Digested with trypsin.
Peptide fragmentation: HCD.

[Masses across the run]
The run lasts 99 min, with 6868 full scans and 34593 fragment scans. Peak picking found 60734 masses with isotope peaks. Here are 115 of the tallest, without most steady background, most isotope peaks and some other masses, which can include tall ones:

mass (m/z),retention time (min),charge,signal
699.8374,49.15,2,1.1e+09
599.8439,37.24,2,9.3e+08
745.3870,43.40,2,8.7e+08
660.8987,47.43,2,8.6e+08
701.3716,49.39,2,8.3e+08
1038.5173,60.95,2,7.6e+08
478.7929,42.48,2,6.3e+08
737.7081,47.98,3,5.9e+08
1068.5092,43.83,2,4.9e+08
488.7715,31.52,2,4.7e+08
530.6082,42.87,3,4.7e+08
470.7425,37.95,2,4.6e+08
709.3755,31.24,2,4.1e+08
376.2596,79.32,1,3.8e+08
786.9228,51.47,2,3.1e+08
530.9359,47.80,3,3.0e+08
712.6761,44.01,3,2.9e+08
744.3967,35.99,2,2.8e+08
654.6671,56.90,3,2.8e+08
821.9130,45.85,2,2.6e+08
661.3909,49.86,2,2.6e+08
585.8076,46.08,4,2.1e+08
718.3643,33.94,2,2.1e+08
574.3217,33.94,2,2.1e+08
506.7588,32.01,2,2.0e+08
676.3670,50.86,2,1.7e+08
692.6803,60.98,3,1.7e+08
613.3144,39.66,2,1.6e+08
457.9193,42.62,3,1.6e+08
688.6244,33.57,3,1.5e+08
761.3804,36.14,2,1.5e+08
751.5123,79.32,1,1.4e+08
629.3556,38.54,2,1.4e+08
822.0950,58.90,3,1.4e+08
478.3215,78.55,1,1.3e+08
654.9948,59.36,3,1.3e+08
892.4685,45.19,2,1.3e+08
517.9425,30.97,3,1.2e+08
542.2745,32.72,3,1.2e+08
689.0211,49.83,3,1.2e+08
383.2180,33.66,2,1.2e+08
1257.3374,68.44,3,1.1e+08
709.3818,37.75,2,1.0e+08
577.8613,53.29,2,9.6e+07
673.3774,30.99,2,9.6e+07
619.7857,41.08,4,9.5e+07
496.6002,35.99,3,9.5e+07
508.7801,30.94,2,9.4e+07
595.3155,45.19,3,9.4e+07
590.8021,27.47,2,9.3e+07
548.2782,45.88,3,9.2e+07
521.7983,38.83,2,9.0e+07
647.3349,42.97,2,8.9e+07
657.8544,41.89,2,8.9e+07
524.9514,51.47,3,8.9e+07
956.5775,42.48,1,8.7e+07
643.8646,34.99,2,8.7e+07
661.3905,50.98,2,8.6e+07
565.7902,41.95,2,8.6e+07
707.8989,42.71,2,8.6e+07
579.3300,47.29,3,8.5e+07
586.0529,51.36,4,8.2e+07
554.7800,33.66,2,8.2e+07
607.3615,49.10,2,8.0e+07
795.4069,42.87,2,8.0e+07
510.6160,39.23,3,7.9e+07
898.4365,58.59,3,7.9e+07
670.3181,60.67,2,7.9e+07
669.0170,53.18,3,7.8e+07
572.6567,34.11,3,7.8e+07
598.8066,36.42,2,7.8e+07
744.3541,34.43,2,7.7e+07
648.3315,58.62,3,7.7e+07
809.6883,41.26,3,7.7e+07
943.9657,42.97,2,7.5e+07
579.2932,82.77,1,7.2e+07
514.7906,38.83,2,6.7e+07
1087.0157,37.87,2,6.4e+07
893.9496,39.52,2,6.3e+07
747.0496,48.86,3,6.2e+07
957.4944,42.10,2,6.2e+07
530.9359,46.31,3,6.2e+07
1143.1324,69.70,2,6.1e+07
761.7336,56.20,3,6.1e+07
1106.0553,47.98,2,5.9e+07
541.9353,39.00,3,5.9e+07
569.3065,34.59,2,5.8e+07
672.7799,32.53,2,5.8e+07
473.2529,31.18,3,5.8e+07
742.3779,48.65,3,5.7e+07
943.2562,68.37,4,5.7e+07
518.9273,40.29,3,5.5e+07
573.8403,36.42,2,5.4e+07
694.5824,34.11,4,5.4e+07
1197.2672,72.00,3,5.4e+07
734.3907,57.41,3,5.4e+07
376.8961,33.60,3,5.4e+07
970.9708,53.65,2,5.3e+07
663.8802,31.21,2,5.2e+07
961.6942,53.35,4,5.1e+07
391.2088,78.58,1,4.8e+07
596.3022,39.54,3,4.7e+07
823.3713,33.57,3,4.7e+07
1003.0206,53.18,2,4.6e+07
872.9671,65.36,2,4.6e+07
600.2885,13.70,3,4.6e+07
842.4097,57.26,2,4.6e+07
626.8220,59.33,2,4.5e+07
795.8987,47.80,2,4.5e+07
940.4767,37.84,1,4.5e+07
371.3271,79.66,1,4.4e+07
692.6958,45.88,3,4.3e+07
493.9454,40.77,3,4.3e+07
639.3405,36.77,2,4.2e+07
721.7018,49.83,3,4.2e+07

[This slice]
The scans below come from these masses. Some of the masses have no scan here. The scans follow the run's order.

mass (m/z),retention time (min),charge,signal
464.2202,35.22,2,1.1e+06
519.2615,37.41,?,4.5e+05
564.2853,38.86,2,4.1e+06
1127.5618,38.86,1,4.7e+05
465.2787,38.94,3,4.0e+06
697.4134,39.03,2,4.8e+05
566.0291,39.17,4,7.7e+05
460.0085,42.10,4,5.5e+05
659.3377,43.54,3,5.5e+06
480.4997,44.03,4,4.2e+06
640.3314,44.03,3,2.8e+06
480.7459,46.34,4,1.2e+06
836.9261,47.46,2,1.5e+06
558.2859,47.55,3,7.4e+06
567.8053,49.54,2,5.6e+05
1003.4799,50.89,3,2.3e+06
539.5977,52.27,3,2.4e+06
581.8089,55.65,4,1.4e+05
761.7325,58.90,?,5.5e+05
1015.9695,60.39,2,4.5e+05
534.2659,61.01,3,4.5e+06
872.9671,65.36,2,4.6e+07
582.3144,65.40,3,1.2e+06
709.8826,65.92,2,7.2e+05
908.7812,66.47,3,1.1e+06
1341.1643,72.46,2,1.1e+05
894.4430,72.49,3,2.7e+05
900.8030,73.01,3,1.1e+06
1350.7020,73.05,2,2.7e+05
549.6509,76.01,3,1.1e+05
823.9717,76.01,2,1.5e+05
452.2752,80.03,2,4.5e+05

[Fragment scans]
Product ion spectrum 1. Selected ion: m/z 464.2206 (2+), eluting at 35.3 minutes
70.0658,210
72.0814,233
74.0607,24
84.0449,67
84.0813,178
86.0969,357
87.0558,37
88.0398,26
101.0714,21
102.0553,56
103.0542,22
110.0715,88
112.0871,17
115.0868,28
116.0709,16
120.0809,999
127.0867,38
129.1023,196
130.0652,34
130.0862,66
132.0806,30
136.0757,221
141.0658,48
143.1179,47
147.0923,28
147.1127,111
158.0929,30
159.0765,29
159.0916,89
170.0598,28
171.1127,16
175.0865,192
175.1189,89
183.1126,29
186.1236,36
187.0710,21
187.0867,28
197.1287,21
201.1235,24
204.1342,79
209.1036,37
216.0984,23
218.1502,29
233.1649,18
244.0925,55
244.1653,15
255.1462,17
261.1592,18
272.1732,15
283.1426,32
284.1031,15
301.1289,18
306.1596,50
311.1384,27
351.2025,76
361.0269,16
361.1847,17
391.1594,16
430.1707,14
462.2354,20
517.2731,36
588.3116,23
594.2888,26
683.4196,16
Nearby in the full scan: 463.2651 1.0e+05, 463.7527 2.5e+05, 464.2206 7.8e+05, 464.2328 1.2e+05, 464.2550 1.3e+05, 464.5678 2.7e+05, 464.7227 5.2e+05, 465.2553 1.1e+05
Interpreted peaks:
mz,ion
84.0449,E-H2O immonium
84.0813,K-NH3 immonium
87.0558,N immonium
102.0553,E immonium
120.0809,F immonium
129.1023,y1-H2O
130.0862,y1-NH3
147.1127,y1
159.0916,W immonium
186.1236,y2-H2O
204.1342,y2
306.1596,a2
351.2025,y3
391.1594,int NEF
430.1707,int WNE
462.2354,y4-H2O
594.2888,y5
Shortlist:
* FWNEFGK (confidence 75%)

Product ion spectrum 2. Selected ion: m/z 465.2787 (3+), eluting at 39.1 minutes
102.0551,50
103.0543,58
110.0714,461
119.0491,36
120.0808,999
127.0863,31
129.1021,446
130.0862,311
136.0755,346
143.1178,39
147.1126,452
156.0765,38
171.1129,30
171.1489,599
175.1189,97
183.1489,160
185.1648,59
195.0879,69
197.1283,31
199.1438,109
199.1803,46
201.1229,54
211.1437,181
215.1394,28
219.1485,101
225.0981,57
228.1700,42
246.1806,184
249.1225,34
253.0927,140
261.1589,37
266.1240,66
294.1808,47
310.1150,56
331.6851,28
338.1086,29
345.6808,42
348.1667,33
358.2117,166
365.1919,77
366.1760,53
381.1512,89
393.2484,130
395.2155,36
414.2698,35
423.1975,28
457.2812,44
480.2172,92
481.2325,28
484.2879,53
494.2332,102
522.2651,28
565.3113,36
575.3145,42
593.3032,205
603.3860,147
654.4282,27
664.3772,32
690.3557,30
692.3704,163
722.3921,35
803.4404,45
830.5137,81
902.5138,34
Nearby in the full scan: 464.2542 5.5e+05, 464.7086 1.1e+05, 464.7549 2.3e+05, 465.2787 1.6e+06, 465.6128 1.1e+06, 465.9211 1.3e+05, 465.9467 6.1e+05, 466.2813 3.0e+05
Interpreted peaks:
mz,ion
110.0714,H immonium
120.0808,F immonium
129.1021,y1-H2O
130.0862,y1-NH3
143.1178,int AV-CO
147.1126,y1
171.1129,int AV
171.1489,a2
183.1489,int PI-CO
195.0879,int HG
197.1283,y3(2+)
199.1438,b2
211.1437,int PI
225.0981,int DH-CO
228.1700,y2-H2O
246.1806,y2
253.0927,int DH
261.1589,int IF
266.1240,int HGA
310.1150,int DHG
358.2117,int PIF
365.1919,int HGAV
366.1760,int IDH
381.1512,int DHGA
393.2484,y3
423.1975,int IDHG
457.2812,int VPIF
484.2879,y9(2+)
603.3860,y5
664.3772,a7
692.3704,b7
830.5137,y8
Shortlist:
* VVIDHGAVPIFVK (confidence 99%)

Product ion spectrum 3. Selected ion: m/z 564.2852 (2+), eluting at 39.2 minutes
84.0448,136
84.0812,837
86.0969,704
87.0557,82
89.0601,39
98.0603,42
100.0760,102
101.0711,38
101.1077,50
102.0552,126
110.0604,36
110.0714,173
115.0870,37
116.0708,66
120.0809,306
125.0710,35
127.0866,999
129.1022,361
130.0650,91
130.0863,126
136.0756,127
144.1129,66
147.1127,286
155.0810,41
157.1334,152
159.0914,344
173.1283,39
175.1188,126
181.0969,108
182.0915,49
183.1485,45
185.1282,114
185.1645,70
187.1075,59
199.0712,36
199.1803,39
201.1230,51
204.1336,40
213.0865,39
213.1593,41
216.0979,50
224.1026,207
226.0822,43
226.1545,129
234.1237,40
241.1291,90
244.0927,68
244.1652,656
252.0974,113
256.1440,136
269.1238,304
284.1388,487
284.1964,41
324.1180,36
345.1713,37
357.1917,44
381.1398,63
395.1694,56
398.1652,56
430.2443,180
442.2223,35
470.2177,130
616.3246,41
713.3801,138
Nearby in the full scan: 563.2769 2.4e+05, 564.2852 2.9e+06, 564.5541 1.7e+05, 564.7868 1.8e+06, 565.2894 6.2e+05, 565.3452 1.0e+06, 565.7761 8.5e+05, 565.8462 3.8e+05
Interpreted peaks:
mz,ion
84.0448,E-H2O immonium
84.0812,K-NH3 immonium
87.0557,N immonium
101.1077,K immonium
102.0552,E immonium
129.1022,y1-H2O
130.0863,y1-NH3
144.1129,a1
147.1127,y1
159.0914,W immonium
226.1545,y2-H2O
244.1652,y2
269.1238,b2-NH3
357.1917,y5(2+)
398.1652,b3-NH3
430.2443,y3
470.2177,y7-NH3(2+)
616.3246,y4
713.3801,y5
Shortlist:
* K(carb)NEPWWPK (confidence 90%)

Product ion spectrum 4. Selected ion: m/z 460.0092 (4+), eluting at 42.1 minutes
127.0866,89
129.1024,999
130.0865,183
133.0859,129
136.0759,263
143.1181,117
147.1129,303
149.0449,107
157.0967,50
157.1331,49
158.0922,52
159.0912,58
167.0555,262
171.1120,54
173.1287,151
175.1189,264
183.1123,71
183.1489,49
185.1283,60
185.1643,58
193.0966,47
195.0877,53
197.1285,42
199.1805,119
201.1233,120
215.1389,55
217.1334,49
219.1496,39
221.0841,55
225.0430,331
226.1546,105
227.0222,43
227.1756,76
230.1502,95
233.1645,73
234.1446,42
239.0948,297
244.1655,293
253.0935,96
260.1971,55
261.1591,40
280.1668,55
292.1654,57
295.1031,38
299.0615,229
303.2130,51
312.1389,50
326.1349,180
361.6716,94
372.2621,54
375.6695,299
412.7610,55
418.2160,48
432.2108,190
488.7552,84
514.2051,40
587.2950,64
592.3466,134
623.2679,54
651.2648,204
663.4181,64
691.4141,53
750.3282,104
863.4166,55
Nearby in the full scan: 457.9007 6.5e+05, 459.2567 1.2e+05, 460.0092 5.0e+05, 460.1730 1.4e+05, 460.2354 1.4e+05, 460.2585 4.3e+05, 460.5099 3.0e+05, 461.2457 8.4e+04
Interpreted peaks:
mz,ion
129.1024,y1-H2O
130.0865,y1-NH3
136.0759,Y immonium
147.1129,y1
226.1546,y2-H2O
244.1655,y2
253.0935,b2
326.1349,b5(2+)
372.2621,y3
375.6695,b6(2+)
432.2108,b7(2+)
488.7552,b8(2+)
514.2051,b4
592.3466,y5
623.2679,a5
651.2648,b5
691.4141,y6
750.3282,b6
863.4166,b7
Shortlist:
* DHFNHVILAVVGYKPK (confidence 99%)

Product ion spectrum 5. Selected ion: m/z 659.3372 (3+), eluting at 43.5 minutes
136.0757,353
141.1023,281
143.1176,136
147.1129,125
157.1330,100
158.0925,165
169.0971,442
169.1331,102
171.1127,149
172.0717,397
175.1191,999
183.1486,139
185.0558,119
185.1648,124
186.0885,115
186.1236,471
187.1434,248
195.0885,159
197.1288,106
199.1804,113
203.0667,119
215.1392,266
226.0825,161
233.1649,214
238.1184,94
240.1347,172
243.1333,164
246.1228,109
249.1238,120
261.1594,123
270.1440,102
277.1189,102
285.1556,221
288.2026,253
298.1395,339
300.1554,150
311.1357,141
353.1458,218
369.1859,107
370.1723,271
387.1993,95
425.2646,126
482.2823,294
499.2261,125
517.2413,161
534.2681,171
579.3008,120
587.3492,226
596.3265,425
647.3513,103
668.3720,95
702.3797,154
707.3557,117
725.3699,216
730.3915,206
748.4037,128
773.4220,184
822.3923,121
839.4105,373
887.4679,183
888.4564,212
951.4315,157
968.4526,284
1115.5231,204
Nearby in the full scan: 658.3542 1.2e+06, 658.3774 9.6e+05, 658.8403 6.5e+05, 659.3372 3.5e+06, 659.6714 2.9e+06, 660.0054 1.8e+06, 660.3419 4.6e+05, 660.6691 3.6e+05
Interpreted peaks:
mz,ion
158.0925,y1-NH3
175.1191,y1
288.2026,y2
369.1859,b3-H2O
370.1723,b3-NH3
387.1993,b3
425.2646,y3
482.2823,y4
517.2413,b4-NH3
534.2681,b4
579.3008,y5-NH3
596.3265,y5
647.3513,b5
707.3557,y6-H2O
725.3699,y6
730.3915,b6-H2O
748.4037,b6
822.3923,y7-NH3
839.4105,y7
951.4315,y8-NH3
968.4526,y8
1115.5231,y9
Shortlist:
* (cam)-SNKFLTLFENENGHIR (confidence 45%)
* SNK(cam)FLTLFENENGHIR (confidence 30%)
Positional isomers that this scan does not fully resolve.

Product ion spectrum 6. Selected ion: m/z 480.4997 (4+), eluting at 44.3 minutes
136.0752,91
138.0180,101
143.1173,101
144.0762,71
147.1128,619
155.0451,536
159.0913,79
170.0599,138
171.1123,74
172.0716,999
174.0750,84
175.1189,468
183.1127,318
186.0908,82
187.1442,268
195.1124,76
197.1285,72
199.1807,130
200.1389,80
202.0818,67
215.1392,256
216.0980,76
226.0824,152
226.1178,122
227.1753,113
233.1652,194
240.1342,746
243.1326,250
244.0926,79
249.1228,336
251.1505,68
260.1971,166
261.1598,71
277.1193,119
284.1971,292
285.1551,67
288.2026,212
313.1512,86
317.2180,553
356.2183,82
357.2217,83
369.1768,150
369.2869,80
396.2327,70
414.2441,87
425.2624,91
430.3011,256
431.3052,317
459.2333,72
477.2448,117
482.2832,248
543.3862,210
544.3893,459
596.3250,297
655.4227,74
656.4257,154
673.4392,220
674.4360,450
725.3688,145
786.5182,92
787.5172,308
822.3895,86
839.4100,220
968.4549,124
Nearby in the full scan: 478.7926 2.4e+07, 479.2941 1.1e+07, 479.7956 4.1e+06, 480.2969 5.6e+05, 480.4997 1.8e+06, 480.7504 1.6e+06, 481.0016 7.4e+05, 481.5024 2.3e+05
Interpreted peaks:
mz,ion
175.1189,y1
202.0818,b2
288.2026,y2
313.1512,b3-NH3
425.2624,y3
459.2333,b4-H2O
477.2448,b4
482.2832,y4
596.3250,y5
725.3688,y6
822.3895,y7-NH3
839.4100,y7
968.4549,y8
Shortlist:
* SNKFLTLFENENGHIR (confidence 99%)

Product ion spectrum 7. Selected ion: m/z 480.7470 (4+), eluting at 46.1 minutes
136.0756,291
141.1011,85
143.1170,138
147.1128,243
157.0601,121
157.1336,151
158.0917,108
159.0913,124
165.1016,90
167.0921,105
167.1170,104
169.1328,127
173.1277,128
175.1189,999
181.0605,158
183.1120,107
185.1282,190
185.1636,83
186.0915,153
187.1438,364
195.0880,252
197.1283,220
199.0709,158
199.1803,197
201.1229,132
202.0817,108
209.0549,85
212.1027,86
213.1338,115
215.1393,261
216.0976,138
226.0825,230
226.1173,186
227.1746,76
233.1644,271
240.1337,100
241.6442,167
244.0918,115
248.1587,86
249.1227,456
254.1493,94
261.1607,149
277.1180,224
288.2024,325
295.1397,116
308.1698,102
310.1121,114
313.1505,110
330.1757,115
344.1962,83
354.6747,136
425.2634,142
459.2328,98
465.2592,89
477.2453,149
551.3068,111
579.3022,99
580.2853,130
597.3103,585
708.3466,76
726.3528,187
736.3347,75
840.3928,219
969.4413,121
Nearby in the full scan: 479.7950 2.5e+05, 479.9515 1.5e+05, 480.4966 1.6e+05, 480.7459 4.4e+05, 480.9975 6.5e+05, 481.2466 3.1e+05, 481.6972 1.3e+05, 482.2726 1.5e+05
Relative to scan 6, the neutral mass is about 0.99 Da heavier. Recurring here: that scan's b2, b4, y1, y2 and y3. Moved by the same mass: scan 6's y5 to 597.3103, y6 to 726.3528, y7 to 840.3928, y8 to 969.4413.
Interpreted peaks:
mz,ion
158.0917,y1-NH3
175.1189,y1
202.0817,b2
213.1338,y3(2+)
241.6442,y4(2+)
288.2024,y2
308.1698,int GHI
310.1121,int N(deam)GH
313.1505,b3-NH3
330.1757,b3
354.6747,y6-H2O(2+)
425.2634,y3
459.2328,b4-H2O
465.2592,y4-NH3
477.2453,b4
580.2853,y5-NH3
597.3103,y5
708.3466,y6-H2O
726.3528,y6
840.3928,y7
969.4413,y8
Shortlist:
* SNKFLTLFENEN(deam)GHIR (confidence 98%)

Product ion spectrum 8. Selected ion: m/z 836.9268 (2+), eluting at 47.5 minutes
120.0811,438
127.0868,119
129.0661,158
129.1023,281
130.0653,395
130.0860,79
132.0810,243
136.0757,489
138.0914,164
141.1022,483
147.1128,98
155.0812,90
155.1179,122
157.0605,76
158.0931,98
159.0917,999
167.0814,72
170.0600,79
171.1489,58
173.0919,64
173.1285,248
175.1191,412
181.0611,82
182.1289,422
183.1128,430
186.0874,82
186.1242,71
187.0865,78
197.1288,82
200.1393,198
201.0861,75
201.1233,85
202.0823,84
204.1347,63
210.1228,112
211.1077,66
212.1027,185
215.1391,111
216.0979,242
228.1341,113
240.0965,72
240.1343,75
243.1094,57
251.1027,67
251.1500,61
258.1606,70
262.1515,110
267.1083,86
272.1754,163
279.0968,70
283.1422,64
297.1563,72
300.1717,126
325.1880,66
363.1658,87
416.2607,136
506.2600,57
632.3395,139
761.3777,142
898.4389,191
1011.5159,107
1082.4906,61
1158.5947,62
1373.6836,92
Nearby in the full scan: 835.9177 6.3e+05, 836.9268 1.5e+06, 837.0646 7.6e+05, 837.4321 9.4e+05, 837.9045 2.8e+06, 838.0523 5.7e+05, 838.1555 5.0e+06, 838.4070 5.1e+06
Interpreted peaks:
mz,ion
120.0811,F immonium
158.0931,y1-NH3
159.0917,W immonium
175.1191,y1
272.1754,a2
300.1717,b2
363.1658,int SQF
416.2607,y4
506.2600,y9(2+)
632.3395,y6
761.3777,y7
898.4389,y8
1011.5159,y9
1158.5947,y10
1373.6836,y12
Shortlist:
* IWSQFLHESEAGLR (confidence 95%)

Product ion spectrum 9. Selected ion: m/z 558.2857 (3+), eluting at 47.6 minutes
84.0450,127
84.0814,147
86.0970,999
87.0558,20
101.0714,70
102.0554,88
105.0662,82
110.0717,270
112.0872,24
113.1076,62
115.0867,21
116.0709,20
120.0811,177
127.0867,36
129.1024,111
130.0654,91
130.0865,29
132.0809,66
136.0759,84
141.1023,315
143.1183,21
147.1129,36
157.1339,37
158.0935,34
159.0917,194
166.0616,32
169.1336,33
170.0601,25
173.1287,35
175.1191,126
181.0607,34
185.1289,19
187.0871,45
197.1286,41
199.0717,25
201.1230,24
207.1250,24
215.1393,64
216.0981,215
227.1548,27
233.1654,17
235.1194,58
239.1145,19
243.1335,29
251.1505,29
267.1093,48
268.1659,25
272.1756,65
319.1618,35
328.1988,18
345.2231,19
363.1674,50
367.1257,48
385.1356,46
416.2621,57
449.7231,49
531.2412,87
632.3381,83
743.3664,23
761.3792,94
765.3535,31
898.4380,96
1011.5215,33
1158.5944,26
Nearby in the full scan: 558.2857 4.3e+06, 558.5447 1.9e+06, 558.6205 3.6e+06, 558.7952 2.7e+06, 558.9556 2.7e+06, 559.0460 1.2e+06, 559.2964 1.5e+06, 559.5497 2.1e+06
Same neutral mass as scan 8, at another charge and at about the same time. Recurring here: that scan's y1, y4, y6, y7, y8, y9 and y10.
Interpreted peaks:
mz,ion
84.0450,E-H2O immonium
86.0970,L/I immonium
101.0714,Q immonium
102.0554,E immonium
110.0717,H immonium
112.0872,R-NH3 immonium
120.0811,F immonium
158.0935,y1-NH3
159.0917,W immonium
175.1191,y1
216.0981,int SQ
239.1145,int HE-CO
251.1505,int LH
267.1093,int HE
272.1756,a2
328.1988,y3-NH3
345.2231,y3
363.1674,int SQF
416.2621,y4
449.7231,y8(2+)
632.3381,y6
743.3664,y7-H2O
761.3792,y7
898.4380,y8
1011.5215,y9
1158.5944,y10
Shortlist:
* IWSQFLHESEAGLR (confidence 98%)

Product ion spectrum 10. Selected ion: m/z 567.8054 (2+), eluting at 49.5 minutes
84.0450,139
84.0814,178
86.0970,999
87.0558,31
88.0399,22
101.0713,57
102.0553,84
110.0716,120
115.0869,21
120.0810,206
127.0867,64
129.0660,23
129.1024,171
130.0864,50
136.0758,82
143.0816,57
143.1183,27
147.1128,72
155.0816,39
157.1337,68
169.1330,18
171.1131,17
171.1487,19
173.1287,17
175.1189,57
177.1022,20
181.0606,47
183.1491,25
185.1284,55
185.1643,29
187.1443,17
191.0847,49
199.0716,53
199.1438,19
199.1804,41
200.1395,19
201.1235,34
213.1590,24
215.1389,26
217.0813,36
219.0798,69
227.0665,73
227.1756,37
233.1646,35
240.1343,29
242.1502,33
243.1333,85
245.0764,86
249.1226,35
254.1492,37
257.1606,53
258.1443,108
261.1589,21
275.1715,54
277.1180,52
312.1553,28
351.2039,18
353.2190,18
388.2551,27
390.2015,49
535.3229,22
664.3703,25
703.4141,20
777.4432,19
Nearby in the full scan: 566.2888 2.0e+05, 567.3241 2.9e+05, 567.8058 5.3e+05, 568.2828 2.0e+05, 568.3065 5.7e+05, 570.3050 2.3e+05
Interpreted peaks:
mz,ion
84.0450,E-H2O immonium
84.0814,K-NH3 immonium
86.0970,L/I immonium
88.0399,D immonium
101.0713,Q immonium
102.0553,a1
120.0810,F immonium
129.1024,y1-H2O
130.0864,y1-NH3
147.1128,y1
199.1804,int II-CO
215.1389,int IE-CO
217.0813,a2
227.0665,b2-H2O
227.1756,int II
233.1646,int FI-CO
242.1502,int IQ
243.1333,int IE
245.0764,b2
249.1226,int EF-CO
257.1606,y2-H2O
258.1443,y2-NH3
261.1589,int FI
275.1715,y2
277.1180,int EF
388.2551,y3
390.2015,int IEF
535.3229,y4
664.3703,y5
777.4432,y6
Shortlist:
* EDIIEFIQK (confidence 99%)

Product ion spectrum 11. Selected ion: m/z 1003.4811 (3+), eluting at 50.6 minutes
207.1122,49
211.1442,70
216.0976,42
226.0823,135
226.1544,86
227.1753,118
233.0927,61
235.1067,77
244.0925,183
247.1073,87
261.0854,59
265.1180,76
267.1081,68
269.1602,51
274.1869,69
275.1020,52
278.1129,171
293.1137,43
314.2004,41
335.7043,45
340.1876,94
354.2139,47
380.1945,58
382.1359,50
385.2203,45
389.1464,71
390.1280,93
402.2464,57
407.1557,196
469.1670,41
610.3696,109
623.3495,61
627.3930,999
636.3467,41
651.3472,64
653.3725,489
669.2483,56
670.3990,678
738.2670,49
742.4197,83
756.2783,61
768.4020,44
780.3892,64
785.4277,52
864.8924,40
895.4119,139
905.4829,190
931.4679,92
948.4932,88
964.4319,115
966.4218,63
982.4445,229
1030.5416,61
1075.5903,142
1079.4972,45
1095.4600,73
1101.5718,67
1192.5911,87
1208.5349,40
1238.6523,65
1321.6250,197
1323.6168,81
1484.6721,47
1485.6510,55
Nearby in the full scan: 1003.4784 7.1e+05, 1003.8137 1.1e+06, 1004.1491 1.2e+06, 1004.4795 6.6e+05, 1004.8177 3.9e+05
Interpreted peaks: nothing assigned
Shortlist: unidentified

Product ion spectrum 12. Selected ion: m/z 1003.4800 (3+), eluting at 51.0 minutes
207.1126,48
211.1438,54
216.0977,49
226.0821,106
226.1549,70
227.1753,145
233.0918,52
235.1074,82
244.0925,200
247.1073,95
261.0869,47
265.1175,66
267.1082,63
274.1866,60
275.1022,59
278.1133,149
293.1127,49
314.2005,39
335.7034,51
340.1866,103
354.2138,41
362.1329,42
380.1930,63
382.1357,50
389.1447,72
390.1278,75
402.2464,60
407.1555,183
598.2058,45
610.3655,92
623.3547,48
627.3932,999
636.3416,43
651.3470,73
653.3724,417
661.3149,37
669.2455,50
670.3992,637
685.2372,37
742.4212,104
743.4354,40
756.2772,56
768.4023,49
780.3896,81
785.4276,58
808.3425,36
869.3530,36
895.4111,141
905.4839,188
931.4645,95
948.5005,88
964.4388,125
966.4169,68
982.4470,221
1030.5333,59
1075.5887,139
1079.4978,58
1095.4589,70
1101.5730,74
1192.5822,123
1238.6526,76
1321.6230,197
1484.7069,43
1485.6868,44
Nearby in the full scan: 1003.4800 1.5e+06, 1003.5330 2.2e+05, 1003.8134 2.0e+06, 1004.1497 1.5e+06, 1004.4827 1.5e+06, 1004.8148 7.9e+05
Interpreted peaks: nothing assigned
Shortlist: no peptide assigned

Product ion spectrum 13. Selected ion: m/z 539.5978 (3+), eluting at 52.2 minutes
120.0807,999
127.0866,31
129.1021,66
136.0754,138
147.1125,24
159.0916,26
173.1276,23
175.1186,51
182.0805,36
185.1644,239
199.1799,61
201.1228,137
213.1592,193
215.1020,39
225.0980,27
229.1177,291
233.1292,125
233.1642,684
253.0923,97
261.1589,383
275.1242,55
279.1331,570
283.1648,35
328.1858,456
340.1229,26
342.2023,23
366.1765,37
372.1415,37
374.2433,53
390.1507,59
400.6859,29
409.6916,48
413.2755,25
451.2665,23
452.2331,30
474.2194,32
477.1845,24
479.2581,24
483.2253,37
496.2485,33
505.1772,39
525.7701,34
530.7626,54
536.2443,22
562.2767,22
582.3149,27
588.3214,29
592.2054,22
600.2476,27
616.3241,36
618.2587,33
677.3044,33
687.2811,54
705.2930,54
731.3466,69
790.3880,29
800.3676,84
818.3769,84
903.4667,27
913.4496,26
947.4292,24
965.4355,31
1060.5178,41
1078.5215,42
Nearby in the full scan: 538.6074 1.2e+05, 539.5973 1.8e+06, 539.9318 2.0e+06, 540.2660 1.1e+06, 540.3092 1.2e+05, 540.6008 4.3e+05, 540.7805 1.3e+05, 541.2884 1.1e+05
Interpreted peaks:
mz,ion
120.0807,F immonium
136.0754,Y immonium
173.1276,int SI-CO
182.0805,y1
201.1228,int SI
225.0980,int DH-CO
229.1177,int LD
233.1642,a2
253.0923,int DH
261.1589,b2
275.1242,int HH
279.1331,y2
340.1229,int HDS
342.2023,int LLD
366.1765,int LDH
374.2433,b3
390.1507,int DHH
477.1845,int HHDS
479.2581,int LLDH
496.2485,b8(2+)
505.1772,int DHHD
530.7626,b9-H2O(2+)
1060.5178,b9-H2O
1078.5215,b9
Shortlist:
* LFLLDHHDSIM(ox)PY (confidence 95%)
* LFILDHHDSLM(ox)PY (confidence 5%)
I/L variants: identical fragment masses.

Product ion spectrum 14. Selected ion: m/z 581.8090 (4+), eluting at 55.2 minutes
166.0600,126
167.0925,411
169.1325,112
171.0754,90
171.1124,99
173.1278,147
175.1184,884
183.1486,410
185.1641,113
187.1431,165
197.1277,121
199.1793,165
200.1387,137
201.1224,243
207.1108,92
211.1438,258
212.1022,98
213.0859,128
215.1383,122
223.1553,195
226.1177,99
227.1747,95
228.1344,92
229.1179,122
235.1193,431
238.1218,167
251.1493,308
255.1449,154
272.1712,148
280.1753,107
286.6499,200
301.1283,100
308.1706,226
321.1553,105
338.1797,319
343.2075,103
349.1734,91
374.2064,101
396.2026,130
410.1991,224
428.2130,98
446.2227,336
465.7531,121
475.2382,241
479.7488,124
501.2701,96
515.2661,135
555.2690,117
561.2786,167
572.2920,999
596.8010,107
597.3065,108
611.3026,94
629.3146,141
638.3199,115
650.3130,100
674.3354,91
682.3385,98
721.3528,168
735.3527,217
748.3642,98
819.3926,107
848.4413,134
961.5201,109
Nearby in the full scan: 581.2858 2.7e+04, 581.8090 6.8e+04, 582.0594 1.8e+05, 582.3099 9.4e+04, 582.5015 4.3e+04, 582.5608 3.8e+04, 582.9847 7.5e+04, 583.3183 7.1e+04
Interpreted peaks: nothing assigned
Shortlist: no confident match

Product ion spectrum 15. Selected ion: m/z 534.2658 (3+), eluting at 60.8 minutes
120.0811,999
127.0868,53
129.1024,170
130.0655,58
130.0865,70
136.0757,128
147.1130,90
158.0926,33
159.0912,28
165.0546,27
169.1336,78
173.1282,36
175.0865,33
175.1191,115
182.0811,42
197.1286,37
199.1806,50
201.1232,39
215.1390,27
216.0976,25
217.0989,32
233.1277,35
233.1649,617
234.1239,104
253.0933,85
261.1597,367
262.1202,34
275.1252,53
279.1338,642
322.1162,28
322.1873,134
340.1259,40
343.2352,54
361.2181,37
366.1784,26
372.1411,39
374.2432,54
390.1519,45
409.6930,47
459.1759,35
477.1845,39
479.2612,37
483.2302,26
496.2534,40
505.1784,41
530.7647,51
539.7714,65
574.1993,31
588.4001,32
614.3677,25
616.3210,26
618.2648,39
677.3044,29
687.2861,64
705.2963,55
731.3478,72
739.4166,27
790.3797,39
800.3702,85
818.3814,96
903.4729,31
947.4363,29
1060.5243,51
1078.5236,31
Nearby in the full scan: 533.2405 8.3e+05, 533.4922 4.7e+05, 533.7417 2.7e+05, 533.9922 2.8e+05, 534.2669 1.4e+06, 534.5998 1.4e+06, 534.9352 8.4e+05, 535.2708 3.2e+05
Compared with scan 13, this peptide measures about 16.00 Da lighter. Shared peaks include scan 13's b2, b3, b8(2+), b9, y1 and y2.
Interpreted peaks:
mz,ion
120.0811,F immonium
136.0757,Y immonium
173.1282,int SI-CO
182.0811,y1
201.1232,int SI
233.1649,a2
253.0933,int DH
261.1597,b2
275.1252,int HH
279.1338,y2
322.1162,int HDS-H2O
340.1259,int HDS
366.1784,int LDH
374.2432,b3
390.1519,int DHH
477.1845,int HHDS
479.2612,int LLDH
496.2534,b8(2+)
505.1784,int DHHD
530.7647,b9-H2O(2+)
539.7714,b9(2+)
739.4166,b6
1060.5243,b9-H2O
1078.5236,b9
Shortlist:
* LFLLDHHDSIMPY (confidence 95%)
* LFILDHHDSLMPY (confidence 5%)
I/L variants: identical fragment masses.

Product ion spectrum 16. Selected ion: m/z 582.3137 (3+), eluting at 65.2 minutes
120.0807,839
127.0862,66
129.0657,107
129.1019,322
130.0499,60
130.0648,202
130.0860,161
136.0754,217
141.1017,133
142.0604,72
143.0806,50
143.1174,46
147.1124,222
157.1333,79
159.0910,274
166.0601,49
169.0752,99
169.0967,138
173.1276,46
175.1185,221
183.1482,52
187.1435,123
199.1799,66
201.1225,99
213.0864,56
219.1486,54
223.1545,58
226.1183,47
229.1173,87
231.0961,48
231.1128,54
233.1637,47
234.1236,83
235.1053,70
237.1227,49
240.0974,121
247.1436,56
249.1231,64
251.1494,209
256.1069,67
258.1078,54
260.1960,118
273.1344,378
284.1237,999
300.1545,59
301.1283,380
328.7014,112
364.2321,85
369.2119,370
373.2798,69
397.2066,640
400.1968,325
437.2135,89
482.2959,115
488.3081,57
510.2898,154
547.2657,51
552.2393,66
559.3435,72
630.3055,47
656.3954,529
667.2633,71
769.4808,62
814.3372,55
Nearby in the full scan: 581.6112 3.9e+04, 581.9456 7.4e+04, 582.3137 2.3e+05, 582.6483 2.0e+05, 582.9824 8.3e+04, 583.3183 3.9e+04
Interpreted peaks:
mz,ion
120.0807,F immonium
129.1019,y1-H2O
130.0860,y1-NH3
147.1124,y1
159.0910,W immonium
187.1435,y3(2+)
260.1960,y2
273.1344,a2
284.1237,int PAD
300.1545,int ADL
301.1283,b2
328.7014,y6(2+)
373.2798,y3
397.2066,int LPAD
400.1968,b3
488.3081,y4
510.2898,int PADLI
547.2657,b4
559.3435,y5
630.3055,b5-H2O
656.3954,y6
769.4808,y7
Shortlist:
* NWVFTEQALPADLIK (confidence 99%)

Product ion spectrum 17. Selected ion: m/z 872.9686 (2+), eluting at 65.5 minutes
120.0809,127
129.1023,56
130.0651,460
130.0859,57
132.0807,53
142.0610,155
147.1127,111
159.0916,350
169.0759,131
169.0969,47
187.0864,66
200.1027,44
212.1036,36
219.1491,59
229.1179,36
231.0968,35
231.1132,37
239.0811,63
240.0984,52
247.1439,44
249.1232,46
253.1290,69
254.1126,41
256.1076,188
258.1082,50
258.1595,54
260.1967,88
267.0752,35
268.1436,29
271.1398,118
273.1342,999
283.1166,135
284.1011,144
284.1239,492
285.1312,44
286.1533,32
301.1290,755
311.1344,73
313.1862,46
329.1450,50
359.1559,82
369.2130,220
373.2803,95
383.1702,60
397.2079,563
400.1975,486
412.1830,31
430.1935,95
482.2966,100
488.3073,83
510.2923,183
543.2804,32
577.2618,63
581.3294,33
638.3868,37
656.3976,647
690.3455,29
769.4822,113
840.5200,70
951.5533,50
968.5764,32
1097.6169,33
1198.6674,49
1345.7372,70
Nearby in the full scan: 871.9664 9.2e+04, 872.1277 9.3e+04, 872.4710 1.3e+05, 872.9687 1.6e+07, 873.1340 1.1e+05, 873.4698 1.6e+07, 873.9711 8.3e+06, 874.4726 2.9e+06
The same neutral mass as scan 16, at another charge and at about the same time. Recurring here: scan 16's b2, b3, y1, y2, y3, y4, y6 and y7.
Interpreted peaks:
mz,ion
120.0809,F immonium
129.1023,y1-H2O
130.0859,y1-NH3
147.1127,y1
159.0916,W immonium
169.0969,int PA
200.1027,int QA
219.1491,int VF-CO
229.1179,int DL
231.0968,int TE
231.1132,int FT-H2O
240.0984,int EQ-H2O
247.1439,int VF
249.1232,int FT
258.1082,int EQ
258.1595,int WV-CO
260.1967,y2
273.1342,a2
283.1166,b2-H2O
284.1011,b2-NH3
284.1239,int PAD
286.1533,int WV
301.1290,b2
311.1344,int EQA-H2O
313.1862,int QAL
329.1450,int EQA
359.1559,int TEQ
373.2803,y3
383.1702,b3-NH3
397.2079,int LPAD
400.1975,b3
430.1935,int TEQA
488.3073,y4
510.2923,int PADLI
638.3868,y6-H2O
656.3976,y6
769.4822,y7
840.5200,y8
951.5533,y9-NH3
968.5764,y9
1097.6169,y10
1198.6674,y11
1345.7372,y12
Shortlist:
* NWVFTEQALPADLIK (confidence 99%)

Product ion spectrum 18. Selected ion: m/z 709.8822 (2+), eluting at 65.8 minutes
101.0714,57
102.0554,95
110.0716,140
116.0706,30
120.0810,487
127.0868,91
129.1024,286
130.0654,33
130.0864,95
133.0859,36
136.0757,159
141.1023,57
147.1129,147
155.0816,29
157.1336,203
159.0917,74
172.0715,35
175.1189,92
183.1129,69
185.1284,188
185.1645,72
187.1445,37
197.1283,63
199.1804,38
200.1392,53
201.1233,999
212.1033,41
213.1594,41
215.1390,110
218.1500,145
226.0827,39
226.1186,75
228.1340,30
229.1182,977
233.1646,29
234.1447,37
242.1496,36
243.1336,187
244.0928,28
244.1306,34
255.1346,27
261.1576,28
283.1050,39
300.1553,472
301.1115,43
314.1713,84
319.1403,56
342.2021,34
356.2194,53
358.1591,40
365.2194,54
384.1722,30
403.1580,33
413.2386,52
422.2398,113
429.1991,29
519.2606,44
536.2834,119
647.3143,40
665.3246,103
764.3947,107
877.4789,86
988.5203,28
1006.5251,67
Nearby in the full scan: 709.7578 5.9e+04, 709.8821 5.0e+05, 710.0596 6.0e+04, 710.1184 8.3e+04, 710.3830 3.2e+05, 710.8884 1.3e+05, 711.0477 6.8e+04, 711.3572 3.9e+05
Interpreted peaks:
mz,ion
102.0554,E immonium
120.0810,F immonium
129.1024,y1-H2O
130.0864,y1-NH3
147.1129,y1
157.1336,int LA-CO
172.0715,int NG
185.1284,int LA
185.1645,int LV-CO
200.1392,y2-H2O
201.1233,a2
213.1594,int LV
215.1390,int LE-CO
218.1500,y2
226.0827,int EN-H2O
229.1182,b2
243.1336,int LE
244.0928,int EN
300.1553,b3
314.1713,int ALE
319.1403,int NGF
342.2021,int ELV
356.2194,int LEL
365.2194,y3
413.2386,b4
422.2398,y4
519.2606,y5-NH3
536.2834,y5
647.3143,y6-H2O
665.3246,y6
764.3947,y7
877.4789,y8
1006.5251,y9
Shortlist:
* DLALELVENGFAK (confidence 99%)

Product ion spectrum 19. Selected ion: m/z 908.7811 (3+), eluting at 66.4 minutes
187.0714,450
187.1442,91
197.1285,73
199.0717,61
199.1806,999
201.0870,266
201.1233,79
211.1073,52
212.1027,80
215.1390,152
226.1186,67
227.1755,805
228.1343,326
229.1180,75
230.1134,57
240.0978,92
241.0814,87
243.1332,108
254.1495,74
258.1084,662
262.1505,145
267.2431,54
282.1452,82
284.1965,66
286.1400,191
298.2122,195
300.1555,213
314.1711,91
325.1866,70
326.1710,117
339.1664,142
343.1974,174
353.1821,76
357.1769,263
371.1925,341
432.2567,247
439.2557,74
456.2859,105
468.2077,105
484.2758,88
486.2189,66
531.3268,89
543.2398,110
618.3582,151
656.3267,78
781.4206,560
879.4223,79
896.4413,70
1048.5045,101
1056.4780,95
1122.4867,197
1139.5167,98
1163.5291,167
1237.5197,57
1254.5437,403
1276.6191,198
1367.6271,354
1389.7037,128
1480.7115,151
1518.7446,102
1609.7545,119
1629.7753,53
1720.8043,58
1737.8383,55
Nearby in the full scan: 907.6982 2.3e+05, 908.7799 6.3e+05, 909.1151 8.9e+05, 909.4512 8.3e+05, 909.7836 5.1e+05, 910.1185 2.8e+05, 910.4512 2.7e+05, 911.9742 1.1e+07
Interpreted peaks:
mz,ion
199.1806,a2
227.1755,b2
228.1343,int GIG
240.0978,int AEG-H2O
258.1084,int AEG
262.1505,y2
282.1452,int EGI-H2O
286.1400,int GEV
298.2122,b3
300.1555,int EGI
314.1711,int LAE
339.1664,int EVQ-H2O
353.1821,int QEI-H2O
357.1769,int EVQ
371.1925,int QEI
432.2567,y4
484.2758,b5
486.2189,int EVQE
531.3268,y5
618.3582,y6
781.4206,y7
879.4223,y8-NH3
896.4413,y8
1056.4780,y9
Shortlist:
* ILAEGIGEVQEIIDM(cam)C(cam)DYSVGLSR (confidence 15%)
* ILAEGIGEVQEIID(cam)MC(cam)DYSVGLSR (confidence 5%)
* ILAEGIGE(cam)VQEIIDMC(cam)DYSVGLSR (confidence 5%)
* ILAEGIGEVQE(cam)IIDMC(cam)DYSVGLSR (confidence 5%)
Positional isomers that this scan does not fully resolve.

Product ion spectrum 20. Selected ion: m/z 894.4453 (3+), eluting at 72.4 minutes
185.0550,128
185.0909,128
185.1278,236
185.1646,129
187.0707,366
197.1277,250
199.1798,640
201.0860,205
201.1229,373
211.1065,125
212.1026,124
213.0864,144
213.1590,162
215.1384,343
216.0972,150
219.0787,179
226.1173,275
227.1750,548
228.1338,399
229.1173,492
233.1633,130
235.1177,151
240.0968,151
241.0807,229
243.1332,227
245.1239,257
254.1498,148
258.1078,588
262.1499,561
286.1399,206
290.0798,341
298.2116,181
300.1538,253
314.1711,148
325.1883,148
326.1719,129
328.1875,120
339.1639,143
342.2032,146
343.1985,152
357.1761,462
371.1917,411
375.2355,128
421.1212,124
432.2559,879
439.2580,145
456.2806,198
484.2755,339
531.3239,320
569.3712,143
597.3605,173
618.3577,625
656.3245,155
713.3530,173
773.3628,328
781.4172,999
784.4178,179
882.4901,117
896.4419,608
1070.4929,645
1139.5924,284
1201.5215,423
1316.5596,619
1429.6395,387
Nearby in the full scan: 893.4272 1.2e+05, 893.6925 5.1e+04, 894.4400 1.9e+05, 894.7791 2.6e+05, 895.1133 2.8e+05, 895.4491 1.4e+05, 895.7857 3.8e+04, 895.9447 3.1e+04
Interpreted peaks:
mz,ion
185.1278,int LA
187.0707,int EG
199.1798,a2
201.0860,int AE
201.1229,int LS
211.1065,int EV-H2O
215.1384,int EI-CO
227.1750,b2
228.1338,int VQ
229.1173,int EV
240.0968,int QE-H2O
243.1332,int EI
245.1239,y2-NH3
258.1078,int QE
262.1499,y2
286.1399,int GEV
290.0798,int C(pam)D
298.2116,b3
300.1538,int EGI
314.1711,int LAE
339.1639,int EVQ-H2O
342.2032,int IID
357.1761,int EVQ
371.1917,int QEI
375.2355,y3
421.1212,int DMC(pam)
432.2559,y4
456.2806,a5
484.2755,b5
531.3239,y5
597.3605,b6
618.3577,y6
781.4172,y7
882.4901,b9
896.4419,y8
1070.4929,y9
1139.5924,b11
1201.5215,y10
1316.5596,y11
1429.6395,y12
Shortlist:
* ILAEGIGEVQEIIDMC(pam)DYSVGLSR (confidence 90%)

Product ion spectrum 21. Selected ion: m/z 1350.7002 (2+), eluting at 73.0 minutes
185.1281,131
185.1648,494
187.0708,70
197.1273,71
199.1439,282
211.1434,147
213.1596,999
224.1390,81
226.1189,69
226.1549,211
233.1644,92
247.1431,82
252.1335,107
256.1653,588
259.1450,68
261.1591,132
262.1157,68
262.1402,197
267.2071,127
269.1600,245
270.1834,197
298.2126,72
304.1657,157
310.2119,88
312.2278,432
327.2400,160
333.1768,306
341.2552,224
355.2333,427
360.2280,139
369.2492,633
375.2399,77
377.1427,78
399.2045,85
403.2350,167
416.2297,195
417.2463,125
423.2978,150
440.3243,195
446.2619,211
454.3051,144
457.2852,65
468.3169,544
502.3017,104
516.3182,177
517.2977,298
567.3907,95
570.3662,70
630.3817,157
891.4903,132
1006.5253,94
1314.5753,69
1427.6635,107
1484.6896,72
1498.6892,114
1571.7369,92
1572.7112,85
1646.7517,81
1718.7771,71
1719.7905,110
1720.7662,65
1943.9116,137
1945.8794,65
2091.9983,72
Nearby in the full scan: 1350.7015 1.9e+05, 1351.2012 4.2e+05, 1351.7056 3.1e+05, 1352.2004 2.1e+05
Interpreted peaks:
mz,ion
185.1648,a2
213.1596,b2
256.1653,int VVG
262.1402,y2
298.2126,int VVV
304.1657,int GVF
312.2278,b3
333.1768,y3
355.2333,int VVVG
369.2492,int LALA
377.1427,int DNF
403.2350,int VGVF
416.2297,int FPK(carb)
440.3243,a5
446.2619,y4
468.3169,b5
517.2977,y5
567.3907,b6
630.3817,y6
891.4903,y8
1006.5253,y9
1427.6635,y12
1484.6896,y13
1571.7369,y14
1718.7771,y15
1719.7905,y15 13C
Shortlist:
* IVVVGVFPK(carb)FSGEEYDNFLALADK (confidence 90%)

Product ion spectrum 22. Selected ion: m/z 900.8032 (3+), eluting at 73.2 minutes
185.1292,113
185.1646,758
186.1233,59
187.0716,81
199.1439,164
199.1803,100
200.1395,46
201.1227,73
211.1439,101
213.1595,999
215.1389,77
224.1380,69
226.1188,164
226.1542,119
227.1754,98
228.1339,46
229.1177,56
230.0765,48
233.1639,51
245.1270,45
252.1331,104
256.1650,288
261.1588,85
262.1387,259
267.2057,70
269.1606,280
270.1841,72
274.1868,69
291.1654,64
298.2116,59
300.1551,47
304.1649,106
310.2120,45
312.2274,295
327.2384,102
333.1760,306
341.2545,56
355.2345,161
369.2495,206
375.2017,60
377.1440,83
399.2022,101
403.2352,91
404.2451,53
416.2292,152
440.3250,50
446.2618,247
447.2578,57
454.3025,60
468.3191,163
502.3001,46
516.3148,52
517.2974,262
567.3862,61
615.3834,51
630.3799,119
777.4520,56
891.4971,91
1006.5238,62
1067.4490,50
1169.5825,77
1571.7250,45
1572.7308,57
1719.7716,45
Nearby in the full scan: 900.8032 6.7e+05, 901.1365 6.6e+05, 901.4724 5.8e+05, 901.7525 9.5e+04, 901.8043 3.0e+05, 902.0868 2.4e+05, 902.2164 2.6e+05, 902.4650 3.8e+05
The same neutral mass as scan 21, in a different charge state and at about the same time. Shared peaks include scan 21's y2, y3, y4, y5, y6, y8, y9 and y14.
Interpreted peaks:
mz,ion
185.1292,int LA
185.1646,a2
187.0716,int GE
199.1439,int VV
213.1595,b2
230.0765,int DN
233.1639,int FL-CO
245.1270,int FP
256.1650,int VVG
261.1588,int FL
262.1387,y2
269.1606,int PK(carb)
298.2116,int VVV
300.1551,int LAD
304.1649,int GVF
312.2274,b3
333.1760,y3
355.2345,int VVVG
369.2495,int LALA
375.2017,int NFL
377.1440,int DNF
403.2352,int VGVF
416.2292,int FPK(carb)
440.3250,a5
446.2618,y4
468.3191,b5
517.2974,y5
567.3862,b6
630.3799,y6
777.4520,y7
891.4971,y8
1006.5238,y9
1169.5825,y10
1571.7250,y14
1572.7308,y14 13C
Shortlist:
* IVVVGVFPK(carb)FSGEEYDNFLALADK (confidence 90%)

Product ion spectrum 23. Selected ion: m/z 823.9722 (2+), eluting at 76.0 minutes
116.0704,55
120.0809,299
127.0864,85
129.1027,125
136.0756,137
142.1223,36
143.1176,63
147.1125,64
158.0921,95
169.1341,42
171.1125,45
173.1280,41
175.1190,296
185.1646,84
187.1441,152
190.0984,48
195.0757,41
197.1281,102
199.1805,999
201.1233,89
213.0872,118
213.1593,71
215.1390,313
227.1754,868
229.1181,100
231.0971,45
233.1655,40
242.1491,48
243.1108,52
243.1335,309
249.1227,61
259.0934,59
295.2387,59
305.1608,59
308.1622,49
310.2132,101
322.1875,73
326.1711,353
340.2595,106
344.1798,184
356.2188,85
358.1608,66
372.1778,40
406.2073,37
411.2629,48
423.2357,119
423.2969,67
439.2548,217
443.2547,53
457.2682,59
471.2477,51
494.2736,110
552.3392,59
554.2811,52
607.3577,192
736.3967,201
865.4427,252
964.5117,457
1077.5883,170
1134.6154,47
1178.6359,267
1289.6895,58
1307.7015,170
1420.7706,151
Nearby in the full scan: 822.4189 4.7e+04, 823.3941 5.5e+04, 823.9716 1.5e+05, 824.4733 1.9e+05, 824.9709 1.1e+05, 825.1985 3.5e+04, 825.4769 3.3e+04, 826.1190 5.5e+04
Interpreted peaks:
mz,ion
120.0809,F immonium
158.0921,y1-NH3
175.1190,y1
185.1646,int IV-CO
187.1441,int TI-CO
197.1281,int TI-H2O
199.1805,a2
201.1233,int VE-CO
213.0872,int ET-H2O
213.1593,int IV
215.1390,int TI
227.1754,b2
229.1181,int VE
231.0971,int ET
243.1335,int LE
249.1227,int TF
259.0934,int EE
305.1608,y2-NH3
322.1875,y2
326.1711,int LET-H2O
340.2595,b3
344.1798,int LET
356.2188,int LLE
358.1608,int VEE
372.1778,int EEI
406.2073,y3-NH3
423.2357,y3
457.2682,int LLET
471.2477,int IVEE
494.2736,y4
552.3392,b5-H2O
607.3577,y5
736.3967,y6
865.4427,y7
964.5117,y8
1077.5883,y9
1178.6359,y10
1420.7706,y12
Shortlist:
* ILLETIVEEIATFR (confidence 99%)

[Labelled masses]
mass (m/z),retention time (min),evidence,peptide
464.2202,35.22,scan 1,FWNEFGK (uncertain)
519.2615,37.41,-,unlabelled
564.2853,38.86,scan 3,K(carb)NEPWWPK
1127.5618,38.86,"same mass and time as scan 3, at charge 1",K(carb)NEPWWPK
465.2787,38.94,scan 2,VVIDHGAVPIFVK
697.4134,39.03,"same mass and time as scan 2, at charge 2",VVIDHGAVPIFVK
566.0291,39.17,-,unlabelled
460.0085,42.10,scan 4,DHFNHVILAVVGYKPK
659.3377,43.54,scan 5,(cam)-SNKFLTLFENENGHIR (only a guess)
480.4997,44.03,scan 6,SNKFLTLFENENGHIR
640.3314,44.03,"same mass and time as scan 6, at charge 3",SNKFLTLFENENGHIR
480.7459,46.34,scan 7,SNKFLTLFENEN(deam)GHIR
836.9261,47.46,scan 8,IWSQFLHESEAGLR
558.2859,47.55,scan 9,IWSQFLHESEAGLR
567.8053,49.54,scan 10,EDIIEFIQK
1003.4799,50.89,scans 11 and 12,unlabelled
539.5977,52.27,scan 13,LFLLDHHDSIM(ox)PY
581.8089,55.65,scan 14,unlabelled
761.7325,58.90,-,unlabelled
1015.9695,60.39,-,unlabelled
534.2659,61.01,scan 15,LFLLDHHDSIMPY
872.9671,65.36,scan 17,NWVFTEQALPADLIK
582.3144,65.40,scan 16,NWVFTEQALPADLIK
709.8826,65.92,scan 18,DLALELVENGFAK
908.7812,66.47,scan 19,ILAEGIGEVQEIIDM(cam)C(cam)DYSVGLSR (only a guess)
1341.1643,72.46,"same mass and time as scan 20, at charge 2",ILAEGIGEVQEIIDMC(pam)DYSVGLSR
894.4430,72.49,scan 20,ILAEGIGEVQEIIDMC(pam)DYSVGLSR
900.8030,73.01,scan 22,IVVVGVFPK(carb)FSGEEYDNFLALADK
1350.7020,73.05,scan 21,IVVVGVFPK(carb)FSGEEYDNFLALADK
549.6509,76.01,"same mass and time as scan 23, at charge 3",ILLETIVEEIATFR
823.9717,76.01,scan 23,ILLETIVEEIATFR
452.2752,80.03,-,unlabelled